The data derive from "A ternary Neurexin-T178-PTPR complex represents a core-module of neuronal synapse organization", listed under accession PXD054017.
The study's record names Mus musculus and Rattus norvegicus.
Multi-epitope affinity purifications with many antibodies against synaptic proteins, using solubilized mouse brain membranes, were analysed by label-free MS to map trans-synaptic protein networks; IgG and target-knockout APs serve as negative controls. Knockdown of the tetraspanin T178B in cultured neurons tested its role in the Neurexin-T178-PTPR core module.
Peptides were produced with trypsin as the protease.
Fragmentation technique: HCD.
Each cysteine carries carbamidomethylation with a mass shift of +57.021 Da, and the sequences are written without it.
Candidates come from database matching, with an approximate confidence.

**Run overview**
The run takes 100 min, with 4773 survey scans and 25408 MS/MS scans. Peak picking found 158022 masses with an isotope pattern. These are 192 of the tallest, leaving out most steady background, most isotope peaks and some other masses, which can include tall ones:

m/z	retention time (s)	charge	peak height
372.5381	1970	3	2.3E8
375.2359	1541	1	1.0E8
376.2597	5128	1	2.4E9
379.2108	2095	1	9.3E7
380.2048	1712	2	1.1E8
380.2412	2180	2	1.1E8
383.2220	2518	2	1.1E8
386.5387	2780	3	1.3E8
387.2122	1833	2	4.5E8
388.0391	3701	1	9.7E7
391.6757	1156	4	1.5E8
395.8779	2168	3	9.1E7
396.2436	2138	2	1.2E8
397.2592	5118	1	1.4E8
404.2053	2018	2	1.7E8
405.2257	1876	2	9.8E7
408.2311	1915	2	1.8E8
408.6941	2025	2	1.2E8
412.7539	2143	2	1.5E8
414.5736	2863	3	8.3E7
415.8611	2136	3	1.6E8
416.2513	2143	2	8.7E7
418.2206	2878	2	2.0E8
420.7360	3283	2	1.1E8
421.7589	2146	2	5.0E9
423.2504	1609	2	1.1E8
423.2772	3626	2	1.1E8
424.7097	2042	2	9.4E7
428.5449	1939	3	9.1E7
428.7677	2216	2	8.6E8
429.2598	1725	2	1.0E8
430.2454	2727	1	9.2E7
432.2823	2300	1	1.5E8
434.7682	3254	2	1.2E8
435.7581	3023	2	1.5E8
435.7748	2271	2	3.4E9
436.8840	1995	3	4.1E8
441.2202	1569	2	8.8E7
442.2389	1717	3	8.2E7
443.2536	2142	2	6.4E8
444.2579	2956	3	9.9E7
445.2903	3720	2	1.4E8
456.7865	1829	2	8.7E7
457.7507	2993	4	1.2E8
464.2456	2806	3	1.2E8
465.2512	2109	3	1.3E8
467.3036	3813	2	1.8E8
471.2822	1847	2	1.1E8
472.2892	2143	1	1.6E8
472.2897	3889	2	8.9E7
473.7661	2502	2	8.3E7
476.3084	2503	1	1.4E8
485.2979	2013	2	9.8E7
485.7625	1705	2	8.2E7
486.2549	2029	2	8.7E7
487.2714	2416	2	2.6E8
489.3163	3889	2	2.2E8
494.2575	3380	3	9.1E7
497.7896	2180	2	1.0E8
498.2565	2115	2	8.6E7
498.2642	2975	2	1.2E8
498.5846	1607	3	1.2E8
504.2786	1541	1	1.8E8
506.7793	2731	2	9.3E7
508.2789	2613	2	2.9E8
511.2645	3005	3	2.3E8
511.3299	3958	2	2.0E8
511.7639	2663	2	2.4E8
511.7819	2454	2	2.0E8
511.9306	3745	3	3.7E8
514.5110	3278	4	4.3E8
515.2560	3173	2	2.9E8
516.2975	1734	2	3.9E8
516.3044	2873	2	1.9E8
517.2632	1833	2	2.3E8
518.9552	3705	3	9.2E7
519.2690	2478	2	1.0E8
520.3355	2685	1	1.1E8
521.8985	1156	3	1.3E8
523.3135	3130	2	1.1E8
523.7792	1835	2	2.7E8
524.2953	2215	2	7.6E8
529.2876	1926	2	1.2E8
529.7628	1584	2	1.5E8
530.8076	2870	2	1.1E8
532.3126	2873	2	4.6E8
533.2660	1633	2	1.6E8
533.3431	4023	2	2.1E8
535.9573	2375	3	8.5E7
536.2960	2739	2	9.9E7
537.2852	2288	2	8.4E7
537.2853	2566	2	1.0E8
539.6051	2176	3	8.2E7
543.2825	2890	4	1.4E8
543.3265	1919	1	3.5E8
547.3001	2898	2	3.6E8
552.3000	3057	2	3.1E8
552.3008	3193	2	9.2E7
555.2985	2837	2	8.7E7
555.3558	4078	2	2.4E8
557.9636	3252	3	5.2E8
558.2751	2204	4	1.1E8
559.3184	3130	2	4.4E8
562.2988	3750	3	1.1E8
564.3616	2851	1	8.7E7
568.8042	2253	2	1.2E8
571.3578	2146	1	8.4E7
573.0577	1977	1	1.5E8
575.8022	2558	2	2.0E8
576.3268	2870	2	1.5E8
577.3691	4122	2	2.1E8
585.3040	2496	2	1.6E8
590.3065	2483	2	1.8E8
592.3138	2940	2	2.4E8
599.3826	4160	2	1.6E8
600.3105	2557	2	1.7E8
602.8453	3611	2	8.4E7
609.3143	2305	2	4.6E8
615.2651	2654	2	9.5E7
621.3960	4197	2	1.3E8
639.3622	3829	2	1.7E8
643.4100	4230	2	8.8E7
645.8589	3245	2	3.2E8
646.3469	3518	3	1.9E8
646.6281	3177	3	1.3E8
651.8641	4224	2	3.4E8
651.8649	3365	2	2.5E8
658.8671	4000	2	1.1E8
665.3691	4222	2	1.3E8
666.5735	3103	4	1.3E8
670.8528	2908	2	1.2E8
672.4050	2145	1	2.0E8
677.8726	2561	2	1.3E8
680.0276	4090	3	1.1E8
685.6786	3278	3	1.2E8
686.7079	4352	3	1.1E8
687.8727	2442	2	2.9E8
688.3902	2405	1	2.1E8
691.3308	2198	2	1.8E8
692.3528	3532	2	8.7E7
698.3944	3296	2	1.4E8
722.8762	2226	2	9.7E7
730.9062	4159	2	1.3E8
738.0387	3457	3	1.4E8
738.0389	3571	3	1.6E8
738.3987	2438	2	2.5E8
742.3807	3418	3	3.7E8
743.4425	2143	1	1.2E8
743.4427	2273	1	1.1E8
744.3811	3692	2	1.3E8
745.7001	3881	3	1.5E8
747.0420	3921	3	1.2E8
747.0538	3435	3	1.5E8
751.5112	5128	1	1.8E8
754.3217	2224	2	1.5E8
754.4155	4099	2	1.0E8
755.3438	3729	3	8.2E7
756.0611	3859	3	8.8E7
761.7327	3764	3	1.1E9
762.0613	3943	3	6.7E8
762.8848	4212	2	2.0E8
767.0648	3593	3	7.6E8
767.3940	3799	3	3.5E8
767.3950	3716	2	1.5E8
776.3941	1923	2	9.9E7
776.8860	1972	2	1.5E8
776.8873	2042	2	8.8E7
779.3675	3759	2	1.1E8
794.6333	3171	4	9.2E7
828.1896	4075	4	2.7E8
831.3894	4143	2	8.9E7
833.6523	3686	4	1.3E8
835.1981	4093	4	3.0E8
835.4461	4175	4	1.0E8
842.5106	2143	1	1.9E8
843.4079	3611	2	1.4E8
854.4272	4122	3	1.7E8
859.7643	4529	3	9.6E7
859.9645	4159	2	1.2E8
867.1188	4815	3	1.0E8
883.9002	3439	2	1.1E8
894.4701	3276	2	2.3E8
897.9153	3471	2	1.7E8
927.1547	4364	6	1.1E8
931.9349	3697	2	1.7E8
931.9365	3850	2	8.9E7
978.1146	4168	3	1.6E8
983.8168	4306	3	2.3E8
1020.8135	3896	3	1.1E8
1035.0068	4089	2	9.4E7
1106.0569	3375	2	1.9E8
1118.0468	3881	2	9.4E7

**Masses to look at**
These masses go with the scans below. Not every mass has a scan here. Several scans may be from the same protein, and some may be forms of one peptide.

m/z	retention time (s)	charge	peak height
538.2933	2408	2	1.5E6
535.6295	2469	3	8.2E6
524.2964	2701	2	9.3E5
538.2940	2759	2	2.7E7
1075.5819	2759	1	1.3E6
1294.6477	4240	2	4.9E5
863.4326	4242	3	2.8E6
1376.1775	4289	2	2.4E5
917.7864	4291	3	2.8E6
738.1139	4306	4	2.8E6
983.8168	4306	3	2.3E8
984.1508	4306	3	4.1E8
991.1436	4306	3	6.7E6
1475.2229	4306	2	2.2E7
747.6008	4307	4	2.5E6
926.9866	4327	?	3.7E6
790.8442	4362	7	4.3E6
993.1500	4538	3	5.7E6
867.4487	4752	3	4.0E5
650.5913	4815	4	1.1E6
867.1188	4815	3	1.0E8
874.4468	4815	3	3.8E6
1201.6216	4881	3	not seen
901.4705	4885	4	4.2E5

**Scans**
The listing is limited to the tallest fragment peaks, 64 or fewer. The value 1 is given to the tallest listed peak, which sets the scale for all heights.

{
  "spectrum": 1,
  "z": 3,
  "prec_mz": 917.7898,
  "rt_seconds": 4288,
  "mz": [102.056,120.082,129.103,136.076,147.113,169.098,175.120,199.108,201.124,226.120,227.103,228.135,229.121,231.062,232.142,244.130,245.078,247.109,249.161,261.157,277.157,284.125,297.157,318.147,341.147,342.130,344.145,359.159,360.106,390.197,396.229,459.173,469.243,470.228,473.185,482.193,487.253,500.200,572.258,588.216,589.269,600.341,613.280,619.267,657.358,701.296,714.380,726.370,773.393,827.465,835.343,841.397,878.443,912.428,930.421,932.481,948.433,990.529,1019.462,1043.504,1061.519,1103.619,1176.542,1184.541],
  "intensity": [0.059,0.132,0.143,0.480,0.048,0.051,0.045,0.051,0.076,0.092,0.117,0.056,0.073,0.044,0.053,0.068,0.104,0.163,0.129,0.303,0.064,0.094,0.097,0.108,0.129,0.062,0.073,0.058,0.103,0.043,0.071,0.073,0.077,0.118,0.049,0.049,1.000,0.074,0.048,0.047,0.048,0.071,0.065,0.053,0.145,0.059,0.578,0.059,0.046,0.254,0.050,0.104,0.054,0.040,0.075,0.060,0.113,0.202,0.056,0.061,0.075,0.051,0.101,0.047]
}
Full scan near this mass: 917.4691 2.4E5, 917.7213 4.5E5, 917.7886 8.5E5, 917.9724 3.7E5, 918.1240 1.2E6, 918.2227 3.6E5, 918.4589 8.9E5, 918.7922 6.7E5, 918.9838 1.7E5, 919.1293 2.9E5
Rank 1: YTAPGESEILDLDDELYLGGLPENK, probability 0.90
From: Neurexin-1 (Nrxn1, Q63372, Rattus norvegicus)
Assignments: 102.056 E immonium; 129.103 y1-H2O; 136.076 Y immonium; 147.113 y1; 169.098 int. AP; 199.108 int. PE-CO; 201.124 int. LD-CO; 226.120 int. APG; 227.103 int. PE; 228.135 int. LGG; 229.121 int. LD; 231.062 int. DD; 244.130 y4 2+; 245.078 int. DE; 247.109 b2-H2O; 249.161 int. LY-CO; 261.157 y2; 277.157 int. LY; 284.125 int. PGE; 318.147 b3-H2O; 341.147 int. PEN; 344.145 int. DLD; 360.106 int. DDE; 390.197 y3; 459.173 int. DLDD; 469.243 y4-H2O; 470.228 y4-NH3; 487.253 y4; 500.200 int. PGESE; 600.341 y5; 613.280 int. PGESEI; 657.358 y6; 714.380 y7; 827.465 y8; 835.343 b8; 930.421 b9-H2O; 948.433 b9; 990.529 y9; 1043.504 b10-H2O; 1061.519 b10; 1103.619 y10; 1176.542 b11

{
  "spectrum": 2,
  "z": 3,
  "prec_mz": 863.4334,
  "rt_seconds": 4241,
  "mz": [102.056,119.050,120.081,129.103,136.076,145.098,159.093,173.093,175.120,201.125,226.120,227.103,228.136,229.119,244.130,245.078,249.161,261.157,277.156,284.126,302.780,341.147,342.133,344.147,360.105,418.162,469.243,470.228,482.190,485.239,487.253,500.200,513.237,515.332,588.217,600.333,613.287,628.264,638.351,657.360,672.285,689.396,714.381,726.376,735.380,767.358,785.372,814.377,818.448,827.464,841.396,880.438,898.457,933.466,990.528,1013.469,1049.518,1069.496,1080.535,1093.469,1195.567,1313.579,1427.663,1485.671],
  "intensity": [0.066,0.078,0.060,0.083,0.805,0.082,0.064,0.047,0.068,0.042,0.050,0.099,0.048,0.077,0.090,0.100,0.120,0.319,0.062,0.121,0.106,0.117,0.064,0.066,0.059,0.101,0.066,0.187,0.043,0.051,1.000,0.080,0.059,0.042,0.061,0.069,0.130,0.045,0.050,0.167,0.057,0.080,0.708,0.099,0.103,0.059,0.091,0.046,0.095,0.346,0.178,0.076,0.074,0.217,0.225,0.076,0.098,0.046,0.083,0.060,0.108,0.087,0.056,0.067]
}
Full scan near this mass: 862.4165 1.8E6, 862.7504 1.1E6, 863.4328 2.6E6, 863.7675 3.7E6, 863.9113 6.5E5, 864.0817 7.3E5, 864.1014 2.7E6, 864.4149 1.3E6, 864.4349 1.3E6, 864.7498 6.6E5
Relative to scan 1, the neutral mass is about 163.07 Da lighter. Recurring here: scan 1's y2, y4, y4 2+, y5, y6, y7, y8 and y9. Moved by the same mass: scan 1's b8 to 672.285 (b7 here), b9 to 785.372 (b8 here), b10 to 898.457 (b9 here).
Rank 1: TAPGESEILDLDDELYLGGLPENK, probability 0.99
From: Neurexin-1 (Nrxn1, Q63372, Rattus norvegicus)
Assignments: 102.056 E immonium; 129.103 y1-H2O; 136.076 Y immonium; 145.098 a2; 173.093 b2; 201.125 int. LD-CO; 226.120 int. APG; 227.103 int. PE; 228.136 int. LGG; 229.119 int. LD; 244.130 y4 2+; 245.078 int. DE; 249.161 int. LY-CO; 261.157 y2; 277.156 int. LY; 284.126 int. PGE; 341.147 int. PEN; 344.147 int. DLD; 360.105 int. DDE; 469.243 y4-H2O; 470.228 y4-NH3; 487.253 y4; 500.200 int. PGESE; 600.333 y5; 613.287 int. PGESEI; 657.360 y6; 672.285 b7; 714.381 y7; 767.358 b8-H2O; 785.372 b8; 827.464 y8; 880.438 b9-H2O; 898.457 b9; 990.528 y9; 1485.671 b14

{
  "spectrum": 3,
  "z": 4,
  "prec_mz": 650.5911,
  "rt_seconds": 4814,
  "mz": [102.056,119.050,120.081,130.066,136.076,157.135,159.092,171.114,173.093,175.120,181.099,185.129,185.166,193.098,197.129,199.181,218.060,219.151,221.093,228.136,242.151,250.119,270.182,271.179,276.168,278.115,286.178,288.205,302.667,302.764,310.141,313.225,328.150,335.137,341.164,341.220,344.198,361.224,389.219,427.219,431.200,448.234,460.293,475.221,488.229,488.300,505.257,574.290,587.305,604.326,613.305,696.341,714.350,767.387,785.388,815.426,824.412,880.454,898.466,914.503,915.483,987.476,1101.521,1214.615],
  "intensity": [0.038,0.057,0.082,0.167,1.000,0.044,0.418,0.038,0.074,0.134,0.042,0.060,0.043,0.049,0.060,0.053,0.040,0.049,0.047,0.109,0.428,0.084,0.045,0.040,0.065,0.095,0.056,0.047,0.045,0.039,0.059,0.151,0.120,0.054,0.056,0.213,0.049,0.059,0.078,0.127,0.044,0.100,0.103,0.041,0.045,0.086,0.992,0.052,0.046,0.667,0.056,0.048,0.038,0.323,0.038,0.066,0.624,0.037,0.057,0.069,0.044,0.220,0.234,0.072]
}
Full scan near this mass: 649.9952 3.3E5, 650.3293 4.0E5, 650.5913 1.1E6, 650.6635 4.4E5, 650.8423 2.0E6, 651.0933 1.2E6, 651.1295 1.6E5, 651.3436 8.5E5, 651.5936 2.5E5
Rank 1: AGLVFPTEVWTALLNYGYVGCIR, probability 0.99
From: Neurexin-1 (Nrxn1, Q63372, Rattus norvegicus)
Assignments: 102.056 E immonium; 120.081 F immonium; 136.076 Y immonium; 157.135 int. AL-CO; 159.092 W immonium; 171.114 int. GL; 173.093 int. TA; 175.120 y1; 185.129 int. AL; 193.098 int. YG-CO; 218.060 int. GC; 221.093 int. YG; 228.136 int. LN; 242.151 b3; 250.119 int. NY-CO; 270.182 int. GLV; 271.179 y2-NH3; 278.115 int. NY; 286.178 int. TAL; 288.205 y2; 302.667 y5 2+; 310.141 int. PTE-H2O; 313.225 a4; 328.150 int. PTE; 335.137 int. NYG; 341.220 b4; 344.198 int. VFP; 427.219 int. PTEV; 448.234 y3; 475.221 int. FPTE; 488.229 y4-NH3; 505.257 y4; 587.305 y5-NH3; 604.326 y5; 613.305 int. PTEVW; 714.350 int. PTEVWT; 767.387 y6; 815.426 b8; 824.412 y7; 914.503 b9; 987.476 y8; 1101.521 y9; 1214.615 y10

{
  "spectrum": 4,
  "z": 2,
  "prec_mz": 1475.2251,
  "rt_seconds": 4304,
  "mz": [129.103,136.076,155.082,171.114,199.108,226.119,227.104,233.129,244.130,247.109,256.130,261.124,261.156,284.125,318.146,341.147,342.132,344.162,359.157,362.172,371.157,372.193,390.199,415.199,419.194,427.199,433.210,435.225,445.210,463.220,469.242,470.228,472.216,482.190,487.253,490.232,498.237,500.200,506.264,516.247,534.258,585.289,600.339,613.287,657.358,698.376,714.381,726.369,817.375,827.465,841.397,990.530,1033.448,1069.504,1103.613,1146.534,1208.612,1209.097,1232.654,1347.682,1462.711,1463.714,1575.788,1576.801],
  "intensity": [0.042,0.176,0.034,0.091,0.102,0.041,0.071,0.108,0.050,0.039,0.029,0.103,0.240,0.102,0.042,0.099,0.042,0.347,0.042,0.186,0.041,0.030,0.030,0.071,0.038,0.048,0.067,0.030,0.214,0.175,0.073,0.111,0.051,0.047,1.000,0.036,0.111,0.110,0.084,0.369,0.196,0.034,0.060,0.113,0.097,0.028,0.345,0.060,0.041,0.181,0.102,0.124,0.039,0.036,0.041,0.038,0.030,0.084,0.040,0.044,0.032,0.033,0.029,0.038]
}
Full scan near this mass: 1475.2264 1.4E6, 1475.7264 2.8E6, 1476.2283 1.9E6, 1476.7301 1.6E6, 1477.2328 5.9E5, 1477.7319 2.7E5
Relative to scan 1, this peptide measures about 198.09 Da heavier. The peaks in common include that scan's y3, y4, y5, y6, y7, y8, y9 and y10. Shifted by that mass: scan 1's b8 to 1033.448 (b10 here), b9 to 1146.534 (b11 here).
Rank 1: TPYTAPGESEILDLDDELYLGGLPENK, probability 0.99
From: Neurexin-1 (Nrxn1, Q63372, Rattus norvegicus)
Assignments: 129.103 y1-H2O; 136.076 Y immonium; 155.082 int. PG; 171.114 a2; 199.108 b2; 226.119 int. APG; 227.104 int. PE; 233.129 int. PY-CO; 244.130 y2-NH3; 261.124 int. PY; 261.156 y2; 284.125 int. PGE; 341.147 int. PEN; 344.162 b3-H2O; 362.172 b3; 371.157 int. PGES; 372.193 y3-H2O; 390.199 y3; 433.210 int. PYTA; 435.225 a4; 445.210 b4-H2O; 463.220 b4; 469.242 y4-H2O; 470.228 y4-NH3; 487.253 y4; 500.200 int. PGESE; 506.264 a5; 516.247 b5-H2O; 534.258 b5; 600.339 y5; 613.287 int. PGESEI; 657.358 y6; 714.381 y7; 817.375 b8; 827.465 y8; 990.530 y9; 1033.448 b10; 1103.613 y10; 1146.534 b11; 1232.654 y11; 1347.682 y12; 1462.711 y13; 1463.714 y13 13C; 1575.788 y14; 1576.801 y14 13C

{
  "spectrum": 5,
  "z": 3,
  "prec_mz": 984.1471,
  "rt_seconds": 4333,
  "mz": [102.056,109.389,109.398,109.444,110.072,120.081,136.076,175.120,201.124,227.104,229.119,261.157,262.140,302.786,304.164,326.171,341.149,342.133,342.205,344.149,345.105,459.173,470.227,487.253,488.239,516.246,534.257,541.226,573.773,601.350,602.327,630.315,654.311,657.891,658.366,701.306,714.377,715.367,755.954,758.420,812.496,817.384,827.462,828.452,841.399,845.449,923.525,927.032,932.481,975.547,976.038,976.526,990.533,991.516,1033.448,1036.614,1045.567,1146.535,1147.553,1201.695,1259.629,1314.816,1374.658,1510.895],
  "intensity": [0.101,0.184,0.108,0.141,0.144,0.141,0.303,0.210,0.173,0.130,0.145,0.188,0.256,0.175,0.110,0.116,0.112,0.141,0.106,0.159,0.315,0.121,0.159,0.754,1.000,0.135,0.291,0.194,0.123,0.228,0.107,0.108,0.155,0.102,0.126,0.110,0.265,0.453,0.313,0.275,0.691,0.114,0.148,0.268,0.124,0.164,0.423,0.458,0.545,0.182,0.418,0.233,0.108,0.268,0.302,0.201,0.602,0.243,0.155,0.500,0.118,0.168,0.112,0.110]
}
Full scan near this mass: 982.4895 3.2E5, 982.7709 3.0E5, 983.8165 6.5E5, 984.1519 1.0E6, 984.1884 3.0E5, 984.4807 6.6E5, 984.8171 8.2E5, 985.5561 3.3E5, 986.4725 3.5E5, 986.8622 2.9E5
Against scan 4, this peptide measures about 0.98 Da heavier. The peaks in common include that scan's b5, b8, b10 and b11. Shifted by that mass: scan 4's y2 to 262.140, y4 to 488.239, y7 to 715.367, y8 to 828.452, y9 to 991.516.
Rank 1: TPYTAPGESEILDLDDELYLGGLPEN(deam)K, probability 0.55
From: Neurexin-1 (Nrxn1, Q63372, Rattus norvegicus), if the peptide is right
Assignments: 102.056 E immonium; 136.076 Y immonium; 262.140 y2; 342.133 int. PEN(deam); 342.205 int. ILD; 344.149 int. DLD; 459.173 int. DLDD; 470.227 y4-H2O; 487.253 y9-H2O 2+; 488.239 y4; 516.246 b5-H2O; 534.257 b5; 715.367 y7; 817.384 b8; 828.452 y8; 991.516 y9; 1033.448 b10; 1146.535 b11; 1259.629 b12; 1374.658 b13

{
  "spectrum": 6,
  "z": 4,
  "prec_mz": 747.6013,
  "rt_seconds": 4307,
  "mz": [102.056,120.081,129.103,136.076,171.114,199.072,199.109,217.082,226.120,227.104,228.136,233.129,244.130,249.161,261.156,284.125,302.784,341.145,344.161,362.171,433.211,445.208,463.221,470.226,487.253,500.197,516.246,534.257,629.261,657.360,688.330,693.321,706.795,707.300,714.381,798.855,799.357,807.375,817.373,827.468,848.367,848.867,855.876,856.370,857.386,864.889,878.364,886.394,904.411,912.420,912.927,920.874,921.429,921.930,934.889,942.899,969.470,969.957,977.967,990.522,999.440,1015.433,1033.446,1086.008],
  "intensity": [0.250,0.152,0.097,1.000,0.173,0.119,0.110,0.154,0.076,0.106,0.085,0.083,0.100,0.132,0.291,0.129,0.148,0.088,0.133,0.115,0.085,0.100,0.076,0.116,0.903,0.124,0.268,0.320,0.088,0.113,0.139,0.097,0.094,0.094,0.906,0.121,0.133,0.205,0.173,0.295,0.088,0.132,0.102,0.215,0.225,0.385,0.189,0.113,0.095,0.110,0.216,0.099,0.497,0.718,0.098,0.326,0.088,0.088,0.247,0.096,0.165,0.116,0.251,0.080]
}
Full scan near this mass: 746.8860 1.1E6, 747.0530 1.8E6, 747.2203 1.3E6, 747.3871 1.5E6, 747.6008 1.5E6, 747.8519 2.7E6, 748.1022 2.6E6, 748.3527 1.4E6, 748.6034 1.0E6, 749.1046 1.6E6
Against scan 4, the neutral mass is about 37.94 Da heavier. The peaks in common include scan 4's b8, b10, y2, y4, y6, y7, y8 and y9.
Rank 1: TPYTAPGESEILDLDDELYLGGLPENK with a calcium ion in place of two protons (+37.947 Da); the site is not settled, probability 0.90
From: Neurexin-1 (Nrxn1, Q63372, Rattus norvegicus)
Assignments: 102.056 E immonium; 129.103 y1-H2O; 136.076 Y immonium; 171.114 a2; 199.072 int. ES-H2O; 199.109 b2; 217.082 int. ES; 226.120 int. APG; 227.104 int. PE; 228.136 int. LGG; 244.130 y4 2+; 261.156 y2; 284.125 int. PGE; 341.145 int. PEN; 344.161 b3-H2O; 362.171 b3; 433.211 int. PYTA; 445.208 b4-H2O; 463.221 b4; 470.226 y4-NH3; 487.253 y4; 500.197 int. PGESE; 516.246 b5-H2O; 534.257 b5; 657.360 y6; 688.330 b7; 693.321 y12 2+; 714.381 y7; 798.855 y14-NH3 2+; 799.357 b8-H2O; 807.375 y14 2+; 817.373 b8; 827.468 y8; 855.876 y15-H2O 2+; 856.370 y15-NH3 2+; 864.889 y15 2+; 886.394 b9-H2O; 904.411 b9; 912.420 y16-H2O 2+; 912.927 y16-NH3 2+; 921.429 y16 2+; 921.930 y16 2+ 13C; 969.470 y17-NH3 2+; 977.967 y17 2+; 990.522 y9; 1015.433 b10-H2O; 1033.446 b10; 1086.008 y19 2+

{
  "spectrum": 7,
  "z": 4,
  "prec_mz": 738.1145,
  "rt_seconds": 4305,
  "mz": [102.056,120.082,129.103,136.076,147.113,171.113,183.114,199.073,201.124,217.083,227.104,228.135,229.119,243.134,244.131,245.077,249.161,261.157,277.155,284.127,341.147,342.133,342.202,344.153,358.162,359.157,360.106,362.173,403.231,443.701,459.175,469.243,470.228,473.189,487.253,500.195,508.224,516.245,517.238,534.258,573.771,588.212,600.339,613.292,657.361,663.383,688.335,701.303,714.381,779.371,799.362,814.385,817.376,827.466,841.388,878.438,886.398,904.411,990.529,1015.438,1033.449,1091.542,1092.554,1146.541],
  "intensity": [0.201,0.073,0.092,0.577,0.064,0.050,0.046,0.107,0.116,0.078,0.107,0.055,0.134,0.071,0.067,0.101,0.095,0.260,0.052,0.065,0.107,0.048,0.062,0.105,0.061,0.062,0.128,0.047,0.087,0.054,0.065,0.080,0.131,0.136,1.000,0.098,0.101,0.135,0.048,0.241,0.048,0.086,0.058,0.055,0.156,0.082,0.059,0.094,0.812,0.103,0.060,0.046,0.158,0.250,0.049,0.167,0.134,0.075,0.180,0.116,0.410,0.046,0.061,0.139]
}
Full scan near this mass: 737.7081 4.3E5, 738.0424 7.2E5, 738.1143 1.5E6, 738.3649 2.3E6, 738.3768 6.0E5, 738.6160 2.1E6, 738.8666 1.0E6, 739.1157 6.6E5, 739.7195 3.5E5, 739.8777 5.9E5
Same neutral mass as scan 4, at another charge and at about the same time. Recurring here: scan 4's b11, y2, y4, y5, y6, y7, y8 and y9.
Rank 1: TPYTAPGESEILDLDDELYLGGLPENK, probability 0.98
From: Neurexin-1 (Nrxn1, Q63372, Rattus norvegicus)
Assignments: 102.056 E immonium; 129.103 y1-H2O; 136.076 Y immonium; 147.113 y1; 171.113 a2; 199.073 int. ES-H2O; 201.124 int. LD-CO; 217.083 int. ES; 227.104 int. PE; 228.135 int. LGG; 229.119 int. LD; 243.134 int. EI; 244.131 y4 2+; 245.077 int. DE; 249.161 int. LY-CO; 261.157 y2; 277.155 int. LY; 284.127 int. PGE; 341.147 int. PEN; 342.202 int. ILD; 358.162 int. DEL; 360.106 int. DDE; 362.173 b3; 459.175 int. DLDD; 469.243 y4-H2O; 470.228 y4-NH3; 473.189 int. LDDE; 487.253 y4; 516.245 b5-H2O; 534.258 b5; 600.339 y5; 657.361 y6; 688.335 b7; 714.381 y7; 799.362 b8-H2O; 817.376 b8; 827.466 y8; 886.398 b9-H2O; 904.411 b9; 990.529 y9; 1015.438 b10-H2O; 1033.449 b10; 1146.541 b11
Likely also present: LGEHNIDVLEGNEQFINAAK, 3+, precursor 737.71. Ions: 403.231 y4; 663.383 y6; 779.371 b7; 878.438 b8

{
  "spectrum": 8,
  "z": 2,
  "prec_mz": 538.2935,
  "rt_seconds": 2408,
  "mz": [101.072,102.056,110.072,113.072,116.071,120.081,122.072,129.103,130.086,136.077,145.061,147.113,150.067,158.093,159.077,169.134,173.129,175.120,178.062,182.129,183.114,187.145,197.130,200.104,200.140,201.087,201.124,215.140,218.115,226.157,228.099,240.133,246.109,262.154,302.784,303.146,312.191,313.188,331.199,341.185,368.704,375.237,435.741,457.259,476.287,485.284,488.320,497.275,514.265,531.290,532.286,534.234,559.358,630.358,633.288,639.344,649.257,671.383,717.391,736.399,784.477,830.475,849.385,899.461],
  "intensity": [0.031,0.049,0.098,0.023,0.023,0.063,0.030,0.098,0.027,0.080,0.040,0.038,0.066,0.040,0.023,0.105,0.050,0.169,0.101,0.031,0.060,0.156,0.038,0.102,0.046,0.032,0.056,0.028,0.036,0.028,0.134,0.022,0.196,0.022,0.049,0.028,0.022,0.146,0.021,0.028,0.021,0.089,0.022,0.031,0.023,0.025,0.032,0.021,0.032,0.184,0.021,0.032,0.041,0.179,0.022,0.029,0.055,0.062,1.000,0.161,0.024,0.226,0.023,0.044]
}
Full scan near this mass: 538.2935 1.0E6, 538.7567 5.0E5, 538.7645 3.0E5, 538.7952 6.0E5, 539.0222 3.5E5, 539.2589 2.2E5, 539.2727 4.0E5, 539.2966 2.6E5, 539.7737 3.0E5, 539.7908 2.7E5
Rank 1: SGTISVNT(fo)LR, probability 0.85
From: Neurexin-1 (Nrxn1, Q63372, Rattus norvegicus)
Assignments: 145.061 b2; 158.093 y1-NH3; 159.077 int. GT; 173.129 int. IS-CO; 175.120 y1; 183.114 int. IS-H2O; 187.145 int. TI-CO; 197.130 int. TI-H2O; 201.124 int. IS; 215.140 int. TI; 218.115 a3; 228.099 b3-H2O; 246.109 b3; 341.185 b4-H2O; 457.259 y8-H2O 2+; 514.265 y4-NH3; 531.290 y4; 630.358 y5; 717.391 y6; 830.475 y7

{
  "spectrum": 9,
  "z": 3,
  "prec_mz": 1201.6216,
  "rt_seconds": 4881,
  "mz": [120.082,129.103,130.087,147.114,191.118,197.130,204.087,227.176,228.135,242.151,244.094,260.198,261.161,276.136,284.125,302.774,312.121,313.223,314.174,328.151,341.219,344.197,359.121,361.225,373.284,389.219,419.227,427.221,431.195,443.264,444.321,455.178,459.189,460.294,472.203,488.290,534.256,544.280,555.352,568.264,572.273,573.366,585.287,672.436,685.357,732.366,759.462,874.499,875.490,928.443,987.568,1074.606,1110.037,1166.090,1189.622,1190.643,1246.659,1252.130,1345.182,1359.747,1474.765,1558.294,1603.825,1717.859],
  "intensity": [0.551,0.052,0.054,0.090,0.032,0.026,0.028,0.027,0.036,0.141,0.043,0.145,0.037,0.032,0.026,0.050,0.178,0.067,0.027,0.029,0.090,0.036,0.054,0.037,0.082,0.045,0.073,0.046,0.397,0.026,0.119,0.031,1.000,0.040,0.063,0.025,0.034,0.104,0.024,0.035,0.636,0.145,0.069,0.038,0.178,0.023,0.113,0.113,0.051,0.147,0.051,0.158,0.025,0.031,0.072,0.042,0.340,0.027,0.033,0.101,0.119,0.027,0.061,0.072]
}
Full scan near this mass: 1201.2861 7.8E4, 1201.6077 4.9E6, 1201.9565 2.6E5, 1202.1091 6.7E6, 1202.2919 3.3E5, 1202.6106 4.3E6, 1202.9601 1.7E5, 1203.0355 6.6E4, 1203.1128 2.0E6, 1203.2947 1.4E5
Rank 1: AGLVFPTEVWTALLNYGYVGCIRDLFIDGQSK, probability 0.90
From: Neurexin-1 (Nrxn1, Q63372, Rattus norvegicus)
Assignments: 120.082 F immonium; 129.103 y1-H2O; 130.087 y1-NH3; 147.114 y1; 242.151 b3; 313.223 a4; 341.219 b4; 344.197 y3-H2O; 419.227 y4; 460.294 a5; 488.290 b5; 534.256 y5; 1166.090 y20 2+; 1252.130 y22 2+; 1345.182 y23 2+; 1558.294 y27 2+

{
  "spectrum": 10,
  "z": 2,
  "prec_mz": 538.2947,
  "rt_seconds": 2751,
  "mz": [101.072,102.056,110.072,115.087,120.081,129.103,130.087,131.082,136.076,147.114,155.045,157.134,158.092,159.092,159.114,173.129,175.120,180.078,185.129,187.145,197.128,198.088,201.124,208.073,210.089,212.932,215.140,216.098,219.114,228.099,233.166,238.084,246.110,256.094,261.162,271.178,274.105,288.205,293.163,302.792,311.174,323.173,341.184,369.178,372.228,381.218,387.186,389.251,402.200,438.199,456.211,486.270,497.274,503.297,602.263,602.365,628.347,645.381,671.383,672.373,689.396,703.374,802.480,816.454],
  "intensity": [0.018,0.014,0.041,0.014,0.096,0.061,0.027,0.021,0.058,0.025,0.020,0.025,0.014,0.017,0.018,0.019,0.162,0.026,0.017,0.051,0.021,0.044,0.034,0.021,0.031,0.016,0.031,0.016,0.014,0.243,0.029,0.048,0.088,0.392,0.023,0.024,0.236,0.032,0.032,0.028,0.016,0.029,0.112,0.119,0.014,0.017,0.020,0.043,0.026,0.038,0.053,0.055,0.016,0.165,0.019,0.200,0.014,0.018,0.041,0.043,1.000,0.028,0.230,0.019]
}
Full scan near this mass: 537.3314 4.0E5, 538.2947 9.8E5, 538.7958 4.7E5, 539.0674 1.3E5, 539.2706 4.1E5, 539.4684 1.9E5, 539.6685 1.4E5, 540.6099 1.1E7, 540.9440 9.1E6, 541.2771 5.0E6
Rank 1: (fo)-SGTISVNTLR, probability 0.85
From: Neurexin-1 (Nrxn1, Q63372, Rattus norvegicus)
Assignments: 155.045 b2-H2O; 158.092 y1-NH3; 173.129 int. IS-CO; 175.120 y1; 187.145 int. TI-CO; 197.128 int. TI-H2O; 198.088 int. NT-H2O; 201.124 int. IS; 215.140 int. TI; 216.098 int. NT; 246.110 a3; 256.094 b3-H2O; 271.178 y2-NH3; 274.105 b3; 288.205 y2; 369.178 b4-H2O; 372.228 y3-NH3; 387.186 b4; 389.251 y3; 402.200 int. SVNT; 456.211 b5-H2O; 486.270 y4-NH3; 503.297 y4; 602.365 y5; 671.383 y6-H2O; 672.373 y6-NH3; 689.396 y6; 802.480 y7

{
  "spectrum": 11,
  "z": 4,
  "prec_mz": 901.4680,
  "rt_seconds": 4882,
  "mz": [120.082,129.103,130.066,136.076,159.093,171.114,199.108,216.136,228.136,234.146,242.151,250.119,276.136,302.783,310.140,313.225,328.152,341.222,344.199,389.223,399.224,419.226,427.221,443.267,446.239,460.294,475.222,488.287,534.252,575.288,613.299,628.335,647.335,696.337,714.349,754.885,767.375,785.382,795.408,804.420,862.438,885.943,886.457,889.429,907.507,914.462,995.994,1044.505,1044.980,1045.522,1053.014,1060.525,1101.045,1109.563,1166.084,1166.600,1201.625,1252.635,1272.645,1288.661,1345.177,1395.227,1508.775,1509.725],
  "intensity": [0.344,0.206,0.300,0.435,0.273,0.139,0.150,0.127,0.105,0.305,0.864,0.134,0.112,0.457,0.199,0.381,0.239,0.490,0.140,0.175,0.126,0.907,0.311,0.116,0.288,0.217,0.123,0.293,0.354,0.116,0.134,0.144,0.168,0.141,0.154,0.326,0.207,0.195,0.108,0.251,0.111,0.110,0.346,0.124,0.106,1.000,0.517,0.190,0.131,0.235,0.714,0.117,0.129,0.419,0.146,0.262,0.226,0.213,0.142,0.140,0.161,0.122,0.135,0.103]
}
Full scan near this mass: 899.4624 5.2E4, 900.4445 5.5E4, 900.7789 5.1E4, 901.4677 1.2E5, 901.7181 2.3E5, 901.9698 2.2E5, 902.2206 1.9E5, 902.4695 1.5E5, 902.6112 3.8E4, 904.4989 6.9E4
Same neutral mass as scan 9, at another charge and at about the same time. The peaks in common include scan 9's b3, b4, b5, y4, y5, y20 2+ and y23 2+.
Rank 1: AGLVFPTEVWTALLNYGYVGCIRDLFIDGQSK, probability 0.99
From: Neurexin-1 (Nrxn1, Q63372, Rattus norvegicus)
Assignments: 120.082 F immonium; 129.103 y1-H2O; 136.076 Y immonium; 159.093 W immonium; 171.114 int. GL; 199.108 int. PT; 216.136 y2-H2O; 228.136 int. LN; 234.146 y2; 242.151 b3; 310.140 int. PTE-H2O; 313.225 a4; 328.152 int. PTE; 341.222 b4; 344.199 y3-H2O; 419.226 y4; 427.221 int. PTEV; 460.294 a5; 475.222 int. FPTE; 488.287 b5; 534.252 y5; 613.299 int. PTEVW; 647.335 y6; 714.349 int. PTEVWT; 754.885 y13 2+; 795.408 y14-H2O 2+; 804.420 y14 2+; 885.943 y15 2+; 914.462 y16 2+; 995.994 y17 2+; 1044.505 y18-NH3 2+; 1053.014 y18 2+; 1101.045 y19-NH3 2+; 1109.563 y19 2+; 1166.084 y20 2+; 1201.625 b11; 1272.645 b12; 1345.177 y23 2+; 1508.775 y13

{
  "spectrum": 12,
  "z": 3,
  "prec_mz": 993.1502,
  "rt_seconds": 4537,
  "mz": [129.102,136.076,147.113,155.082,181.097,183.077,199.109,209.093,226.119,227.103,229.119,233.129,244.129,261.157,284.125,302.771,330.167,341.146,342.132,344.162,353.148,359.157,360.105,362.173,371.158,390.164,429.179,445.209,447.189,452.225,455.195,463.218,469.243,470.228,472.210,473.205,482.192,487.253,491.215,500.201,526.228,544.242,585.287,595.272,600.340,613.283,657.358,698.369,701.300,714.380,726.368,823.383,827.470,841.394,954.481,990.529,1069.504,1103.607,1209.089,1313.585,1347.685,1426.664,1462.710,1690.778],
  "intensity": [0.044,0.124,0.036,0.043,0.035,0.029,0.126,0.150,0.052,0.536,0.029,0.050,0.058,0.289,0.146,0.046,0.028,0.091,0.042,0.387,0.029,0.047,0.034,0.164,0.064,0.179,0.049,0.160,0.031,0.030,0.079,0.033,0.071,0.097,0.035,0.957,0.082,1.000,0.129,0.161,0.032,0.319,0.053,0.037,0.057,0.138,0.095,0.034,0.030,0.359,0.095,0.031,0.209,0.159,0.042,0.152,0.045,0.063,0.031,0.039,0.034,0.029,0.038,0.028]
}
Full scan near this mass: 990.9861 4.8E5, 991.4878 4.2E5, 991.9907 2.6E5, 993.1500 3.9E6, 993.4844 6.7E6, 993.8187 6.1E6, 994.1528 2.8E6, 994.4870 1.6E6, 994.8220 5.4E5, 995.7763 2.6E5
Compared with scan 4, the neutral mass is about 27.99 Da heavier. The peaks in common include scan 4's y5, y6, y7, y8, y9, y10, y12 and y13. Moved by the same mass: that scan's b2 to 227.103, b3 to 390.164, b4 to 491.215.
Rank 1: (fo)-TPYTAPGESEILDLDDELYLGGLPENK, probability 0.80 or TPYT(fo)APGESEILDLDDELYLGGLPENK, probability 0.05
These differ only in where the modification sits.
From: Neurexin-1 (Nrxn1, Q63372, Rattus norvegicus)
Assignments (first sequence): 129.102 y1-H2O; 136.076 Y immonium; 147.113 y1; 155.082 int. PG; 199.109 a2; 209.093 b2-H2O; 226.119 int. APG; 227.103 b2; 229.119 int. LD; 244.129 y4 2+; 261.157 y2; 284.125 int. PGE; 330.167 int. SEI; 341.146 int. PEN; 360.105 int. DDE; 362.173 a3; 371.158 int. PGES; 390.164 b3; 463.218 a4; 469.243 y4-H2O; 470.228 y4-NH3; 473.205 b4-H2O; 487.253 y4; 491.215 b4; 500.201 int. PGESE; 544.242 b5-H2O; 600.340 y5; 613.283 int. PGESEI; 657.358 y6; 714.380 y7; 827.470 y8; 990.529 y9; 1103.607 y10; 1347.685 y12; 1462.710 y13

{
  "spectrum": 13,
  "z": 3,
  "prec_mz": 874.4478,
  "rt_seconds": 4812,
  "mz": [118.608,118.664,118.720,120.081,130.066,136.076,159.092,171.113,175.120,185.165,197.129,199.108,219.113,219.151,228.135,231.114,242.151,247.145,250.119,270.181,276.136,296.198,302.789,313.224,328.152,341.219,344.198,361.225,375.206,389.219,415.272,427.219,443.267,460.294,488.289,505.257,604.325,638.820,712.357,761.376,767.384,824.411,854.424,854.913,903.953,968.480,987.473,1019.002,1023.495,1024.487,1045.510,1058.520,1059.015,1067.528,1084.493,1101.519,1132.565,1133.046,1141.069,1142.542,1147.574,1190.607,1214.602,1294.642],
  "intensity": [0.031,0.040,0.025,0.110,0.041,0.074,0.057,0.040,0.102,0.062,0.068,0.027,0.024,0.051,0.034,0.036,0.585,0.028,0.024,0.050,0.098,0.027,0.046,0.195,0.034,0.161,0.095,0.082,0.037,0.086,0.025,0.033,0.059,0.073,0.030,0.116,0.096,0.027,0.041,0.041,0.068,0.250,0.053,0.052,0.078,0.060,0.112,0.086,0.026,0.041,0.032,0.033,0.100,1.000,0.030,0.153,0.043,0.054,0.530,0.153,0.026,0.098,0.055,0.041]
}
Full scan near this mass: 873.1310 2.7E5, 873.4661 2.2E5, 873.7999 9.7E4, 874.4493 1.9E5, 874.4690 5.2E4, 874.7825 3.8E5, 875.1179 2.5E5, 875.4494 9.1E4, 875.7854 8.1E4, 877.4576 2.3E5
Rank 1: not identified

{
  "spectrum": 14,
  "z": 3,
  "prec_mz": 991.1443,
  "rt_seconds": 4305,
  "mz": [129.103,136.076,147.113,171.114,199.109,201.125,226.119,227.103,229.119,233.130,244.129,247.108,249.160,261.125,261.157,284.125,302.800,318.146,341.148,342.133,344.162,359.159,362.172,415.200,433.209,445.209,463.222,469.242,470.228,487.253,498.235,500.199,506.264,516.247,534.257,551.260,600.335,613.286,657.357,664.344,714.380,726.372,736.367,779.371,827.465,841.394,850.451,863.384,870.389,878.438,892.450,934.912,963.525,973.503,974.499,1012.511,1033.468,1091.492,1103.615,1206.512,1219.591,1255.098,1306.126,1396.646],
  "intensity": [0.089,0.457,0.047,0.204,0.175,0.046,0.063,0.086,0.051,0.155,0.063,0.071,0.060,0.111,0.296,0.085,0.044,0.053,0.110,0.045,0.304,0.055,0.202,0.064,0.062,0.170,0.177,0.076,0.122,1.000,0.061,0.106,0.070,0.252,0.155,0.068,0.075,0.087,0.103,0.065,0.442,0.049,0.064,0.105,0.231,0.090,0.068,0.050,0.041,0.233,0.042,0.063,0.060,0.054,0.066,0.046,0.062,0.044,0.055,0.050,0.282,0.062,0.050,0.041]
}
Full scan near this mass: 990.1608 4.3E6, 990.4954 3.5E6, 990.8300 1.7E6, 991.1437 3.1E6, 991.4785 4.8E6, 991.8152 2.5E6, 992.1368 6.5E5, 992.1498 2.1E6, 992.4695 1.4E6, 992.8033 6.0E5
Rank 1: TPYTAPGESEILDLDDELYLGGLPENK + a sodium ion in place of a proton (+21.982 Da) (site open), probability 0.40
From: Neurexin-1 (Nrxn1, Q63372, Rattus norvegicus), if the peptide is right
Assignments: 129.103 y1-H2O; 136.076 Y immonium; 147.113 y1; 171.114 a2; 199.109 b2; 201.125 int. LD-CO; 226.119 int. APG; 227.103 int. PE; 229.119 int. LD; 233.130 int. PY-CO; 244.129 y4 2+; 261.125 int. PY; 261.157 y2; 284.125 int. PGE; 341.148 int. PEN; 344.162 b3-H2O; 362.172 b3; 433.209 int. PYTA; 445.209 b4-H2O; 463.222 b4; 469.242 y4-H2O; 470.228 y4-NH3; 487.253 y4; 500.199 int. PGESE; 506.264 a5; 516.247 b5-H2O; 534.257 b5; 600.335 y5; 613.286 int. PGESEI; 657.357 y6; 714.380 y7; 827.465 y8; 973.503 y9-NH3; 974.499 y9-NH3 13C; 1103.615 y10; 1219.591 y22 2+; 1255.098 y23 2+

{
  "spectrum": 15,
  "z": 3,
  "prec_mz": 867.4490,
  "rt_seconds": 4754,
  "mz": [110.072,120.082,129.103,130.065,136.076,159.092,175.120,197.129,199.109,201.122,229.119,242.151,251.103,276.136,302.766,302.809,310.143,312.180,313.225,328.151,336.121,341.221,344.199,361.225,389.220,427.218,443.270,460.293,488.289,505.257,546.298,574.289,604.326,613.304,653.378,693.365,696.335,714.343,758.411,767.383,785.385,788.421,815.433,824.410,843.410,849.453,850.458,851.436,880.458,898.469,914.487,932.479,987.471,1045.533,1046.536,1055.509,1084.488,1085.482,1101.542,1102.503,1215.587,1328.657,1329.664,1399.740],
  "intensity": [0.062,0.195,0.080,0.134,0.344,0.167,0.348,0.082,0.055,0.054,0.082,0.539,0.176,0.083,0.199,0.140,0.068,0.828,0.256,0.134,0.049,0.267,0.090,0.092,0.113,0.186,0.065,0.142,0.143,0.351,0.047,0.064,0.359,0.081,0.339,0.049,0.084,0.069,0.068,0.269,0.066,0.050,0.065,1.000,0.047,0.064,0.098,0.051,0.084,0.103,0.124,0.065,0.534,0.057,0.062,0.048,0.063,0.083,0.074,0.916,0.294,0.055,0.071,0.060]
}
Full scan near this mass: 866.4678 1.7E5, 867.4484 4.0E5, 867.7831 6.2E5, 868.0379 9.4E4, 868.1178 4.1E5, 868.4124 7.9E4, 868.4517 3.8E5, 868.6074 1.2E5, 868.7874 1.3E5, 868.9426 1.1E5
Relative to scan 3, the neutral mass is about 0.99 Da heavier. The peaks in common include scan 3's b4, b8, y1, y4, y5, y6, y7 and y8. Moved by the same mass: scan 3's y9 to 1102.503, y10 to 1215.587.
Rank 1: AGLVFPTEVWTALLN(deam)YGYVGCIR, probability 0.99
From: Neurexin-1 (Nrxn1, Q63372, Rattus norvegicus)
Assignments: 120.082 F immonium; 136.076 Y immonium; 159.092 W immonium; 175.120 y1; 199.109 int. PT; 201.122 int. EV-CO; 229.119 int. EV; 242.151 b3; 310.143 int. PTE-H2O; 313.225 a4; 328.151 int. PTE; 336.121 int. N(deam)YG; 341.221 b4; 344.199 int. VFP; 427.218 int. PTEV; 460.293 a5; 488.289 b5; 505.257 y4; 604.326 y5; 613.304 int. PTEVW; 714.343 int. PTEVWT; 767.383 y6; 815.433 b8; 824.410 y7; 987.471 y8; 1085.482 y9-NH3; 1102.503 y9; 1215.587 y10

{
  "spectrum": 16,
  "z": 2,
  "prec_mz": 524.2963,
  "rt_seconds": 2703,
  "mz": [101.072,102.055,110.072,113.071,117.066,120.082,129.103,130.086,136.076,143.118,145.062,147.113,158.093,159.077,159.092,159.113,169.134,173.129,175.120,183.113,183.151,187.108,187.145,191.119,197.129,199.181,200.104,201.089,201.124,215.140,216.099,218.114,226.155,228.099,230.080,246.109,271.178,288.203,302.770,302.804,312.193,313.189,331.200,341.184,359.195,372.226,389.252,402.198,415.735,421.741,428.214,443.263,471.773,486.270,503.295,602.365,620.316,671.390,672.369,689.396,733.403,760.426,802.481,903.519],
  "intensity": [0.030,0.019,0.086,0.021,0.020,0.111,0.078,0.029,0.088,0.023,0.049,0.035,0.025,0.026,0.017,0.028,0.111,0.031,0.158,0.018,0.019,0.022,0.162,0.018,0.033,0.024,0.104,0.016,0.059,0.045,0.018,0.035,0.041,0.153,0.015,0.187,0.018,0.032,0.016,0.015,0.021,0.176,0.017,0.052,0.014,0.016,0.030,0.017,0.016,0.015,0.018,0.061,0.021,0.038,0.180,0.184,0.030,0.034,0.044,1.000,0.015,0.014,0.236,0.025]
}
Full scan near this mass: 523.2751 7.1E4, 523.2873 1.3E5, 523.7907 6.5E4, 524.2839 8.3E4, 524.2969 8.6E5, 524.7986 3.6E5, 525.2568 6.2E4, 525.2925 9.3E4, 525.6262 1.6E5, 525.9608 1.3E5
Against scan 8, this peptide measures about 27.99 Da lighter. Shared peaks include scan 8's b2, b3 and y1. Moved by the same mass: scan 8's y4 to 503.295, y5 to 602.365, y6 to 689.396, y7 to 802.481.
Rank 1: SGTISVNTLR, probability 0.99
From: Neurexin-1 (Nrxn1, Q63372, Rattus norvegicus)
Assignments: 117.066 a2; 145.062 b2; 158.093 y1-NH3; 159.077 int. GT; 159.113 int. SV-CO; 173.129 int. IS-CO; 175.120 y1; 183.113 int. IS-H2O; 187.108 int. SV; 187.145 int. TI-CO; 197.129 int. TI-H2O; 201.124 int. IS; 215.140 int. TI; 216.099 int. NT; 218.114 a3; 228.099 b3-H2O; 246.109 b3; 271.178 y2-NH3; 288.203 y2; 331.200 a4; 341.184 b4-H2O; 359.195 b4; 372.226 y3-NH3; 389.252 y3; 402.198 int. SVNT; 428.214 b5-H2O; 443.263 y8-H2O 2+; 471.773 y9-H2O 2+; 486.270 y4-NH3; 503.295 y4; 602.365 y5; 671.390 y6-H2O; 672.369 y6-NH3; 689.396 y6; 802.481 y7

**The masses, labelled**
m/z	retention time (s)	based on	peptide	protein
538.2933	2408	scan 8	SGTISVNT(fo)LR	Nrxn1
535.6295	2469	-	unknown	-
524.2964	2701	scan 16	SGTISVNTLR	Nrxn1
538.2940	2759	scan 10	(fo)-SGTISVNTLR	Nrxn1
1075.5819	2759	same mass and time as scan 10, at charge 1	(fo)-SGTISVNTLR	Nrxn1
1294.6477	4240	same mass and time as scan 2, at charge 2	TAPGESEILDLDDELYLGGLPENK	Nrxn1
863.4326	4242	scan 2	TAPGESEILDLDDELYLGGLPENK	Nrxn1
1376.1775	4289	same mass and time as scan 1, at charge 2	YTAPGESEILDLDDELYLGGLPENK	Nrxn1
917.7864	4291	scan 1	YTAPGESEILDLDDELYLGGLPENK	Nrxn1
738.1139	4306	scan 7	TPYTAPGESEILDLDDELYLGGLPENK	Nrxn1
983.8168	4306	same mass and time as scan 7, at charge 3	TPYTAPGESEILDLDDELYLGGLPENK	Nrxn1
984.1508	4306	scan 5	TPYTAPGESEILDLDDELYLGGLPEN(deam)K (uncertain)	Nrxn1, if the peptide is right
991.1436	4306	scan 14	TPYTAPGESEILDLDDELYLGGLPENK, carrying a sodium ion in place of a proton (+21.982 Da) at an undetermined site (only a guess)	Nrxn1, if the peptide is right
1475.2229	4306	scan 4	TPYTAPGESEILDLDDELYLGGLPENK	Nrxn1
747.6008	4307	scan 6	TPYTAPGESEILDLDDELYLGGLPENK, carrying a calcium ion in place of two protons (+37.947 Da) at an undetermined site	Nrxn1
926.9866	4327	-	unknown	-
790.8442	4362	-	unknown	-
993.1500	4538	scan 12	(fo)-TPYTAPGESEILDLDDELYLGGLPENK (site uncertain)	Nrxn1
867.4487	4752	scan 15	AGLVFPTEVWTALLN(deam)YGYVGCIR	Nrxn1
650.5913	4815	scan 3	AGLVFPTEVWTALLNYGYVGCIR	Nrxn1
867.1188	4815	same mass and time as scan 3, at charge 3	AGLVFPTEVWTALLNYGYVGCIR	Nrxn1
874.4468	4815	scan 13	unknown	-
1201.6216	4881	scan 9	AGLVFPTEVWTALLNYGYVGCIRDLFIDGQSK	Nrxn1
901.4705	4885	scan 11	AGLVFPTEVWTALLNYGYVGCIRDLFIDGQSK	Nrxn1

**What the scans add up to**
- Scans 1, 2, 3, 4, 6, 7, 8, 9, 10, 11, 12, 15 and 16: 6 peptides of Neurexin-1 (Nrxn1, Q63372, Rattus norvegicus). These scans cover residues 609-677 of its 1530 residues. Scans 5 and 14 may belong here too.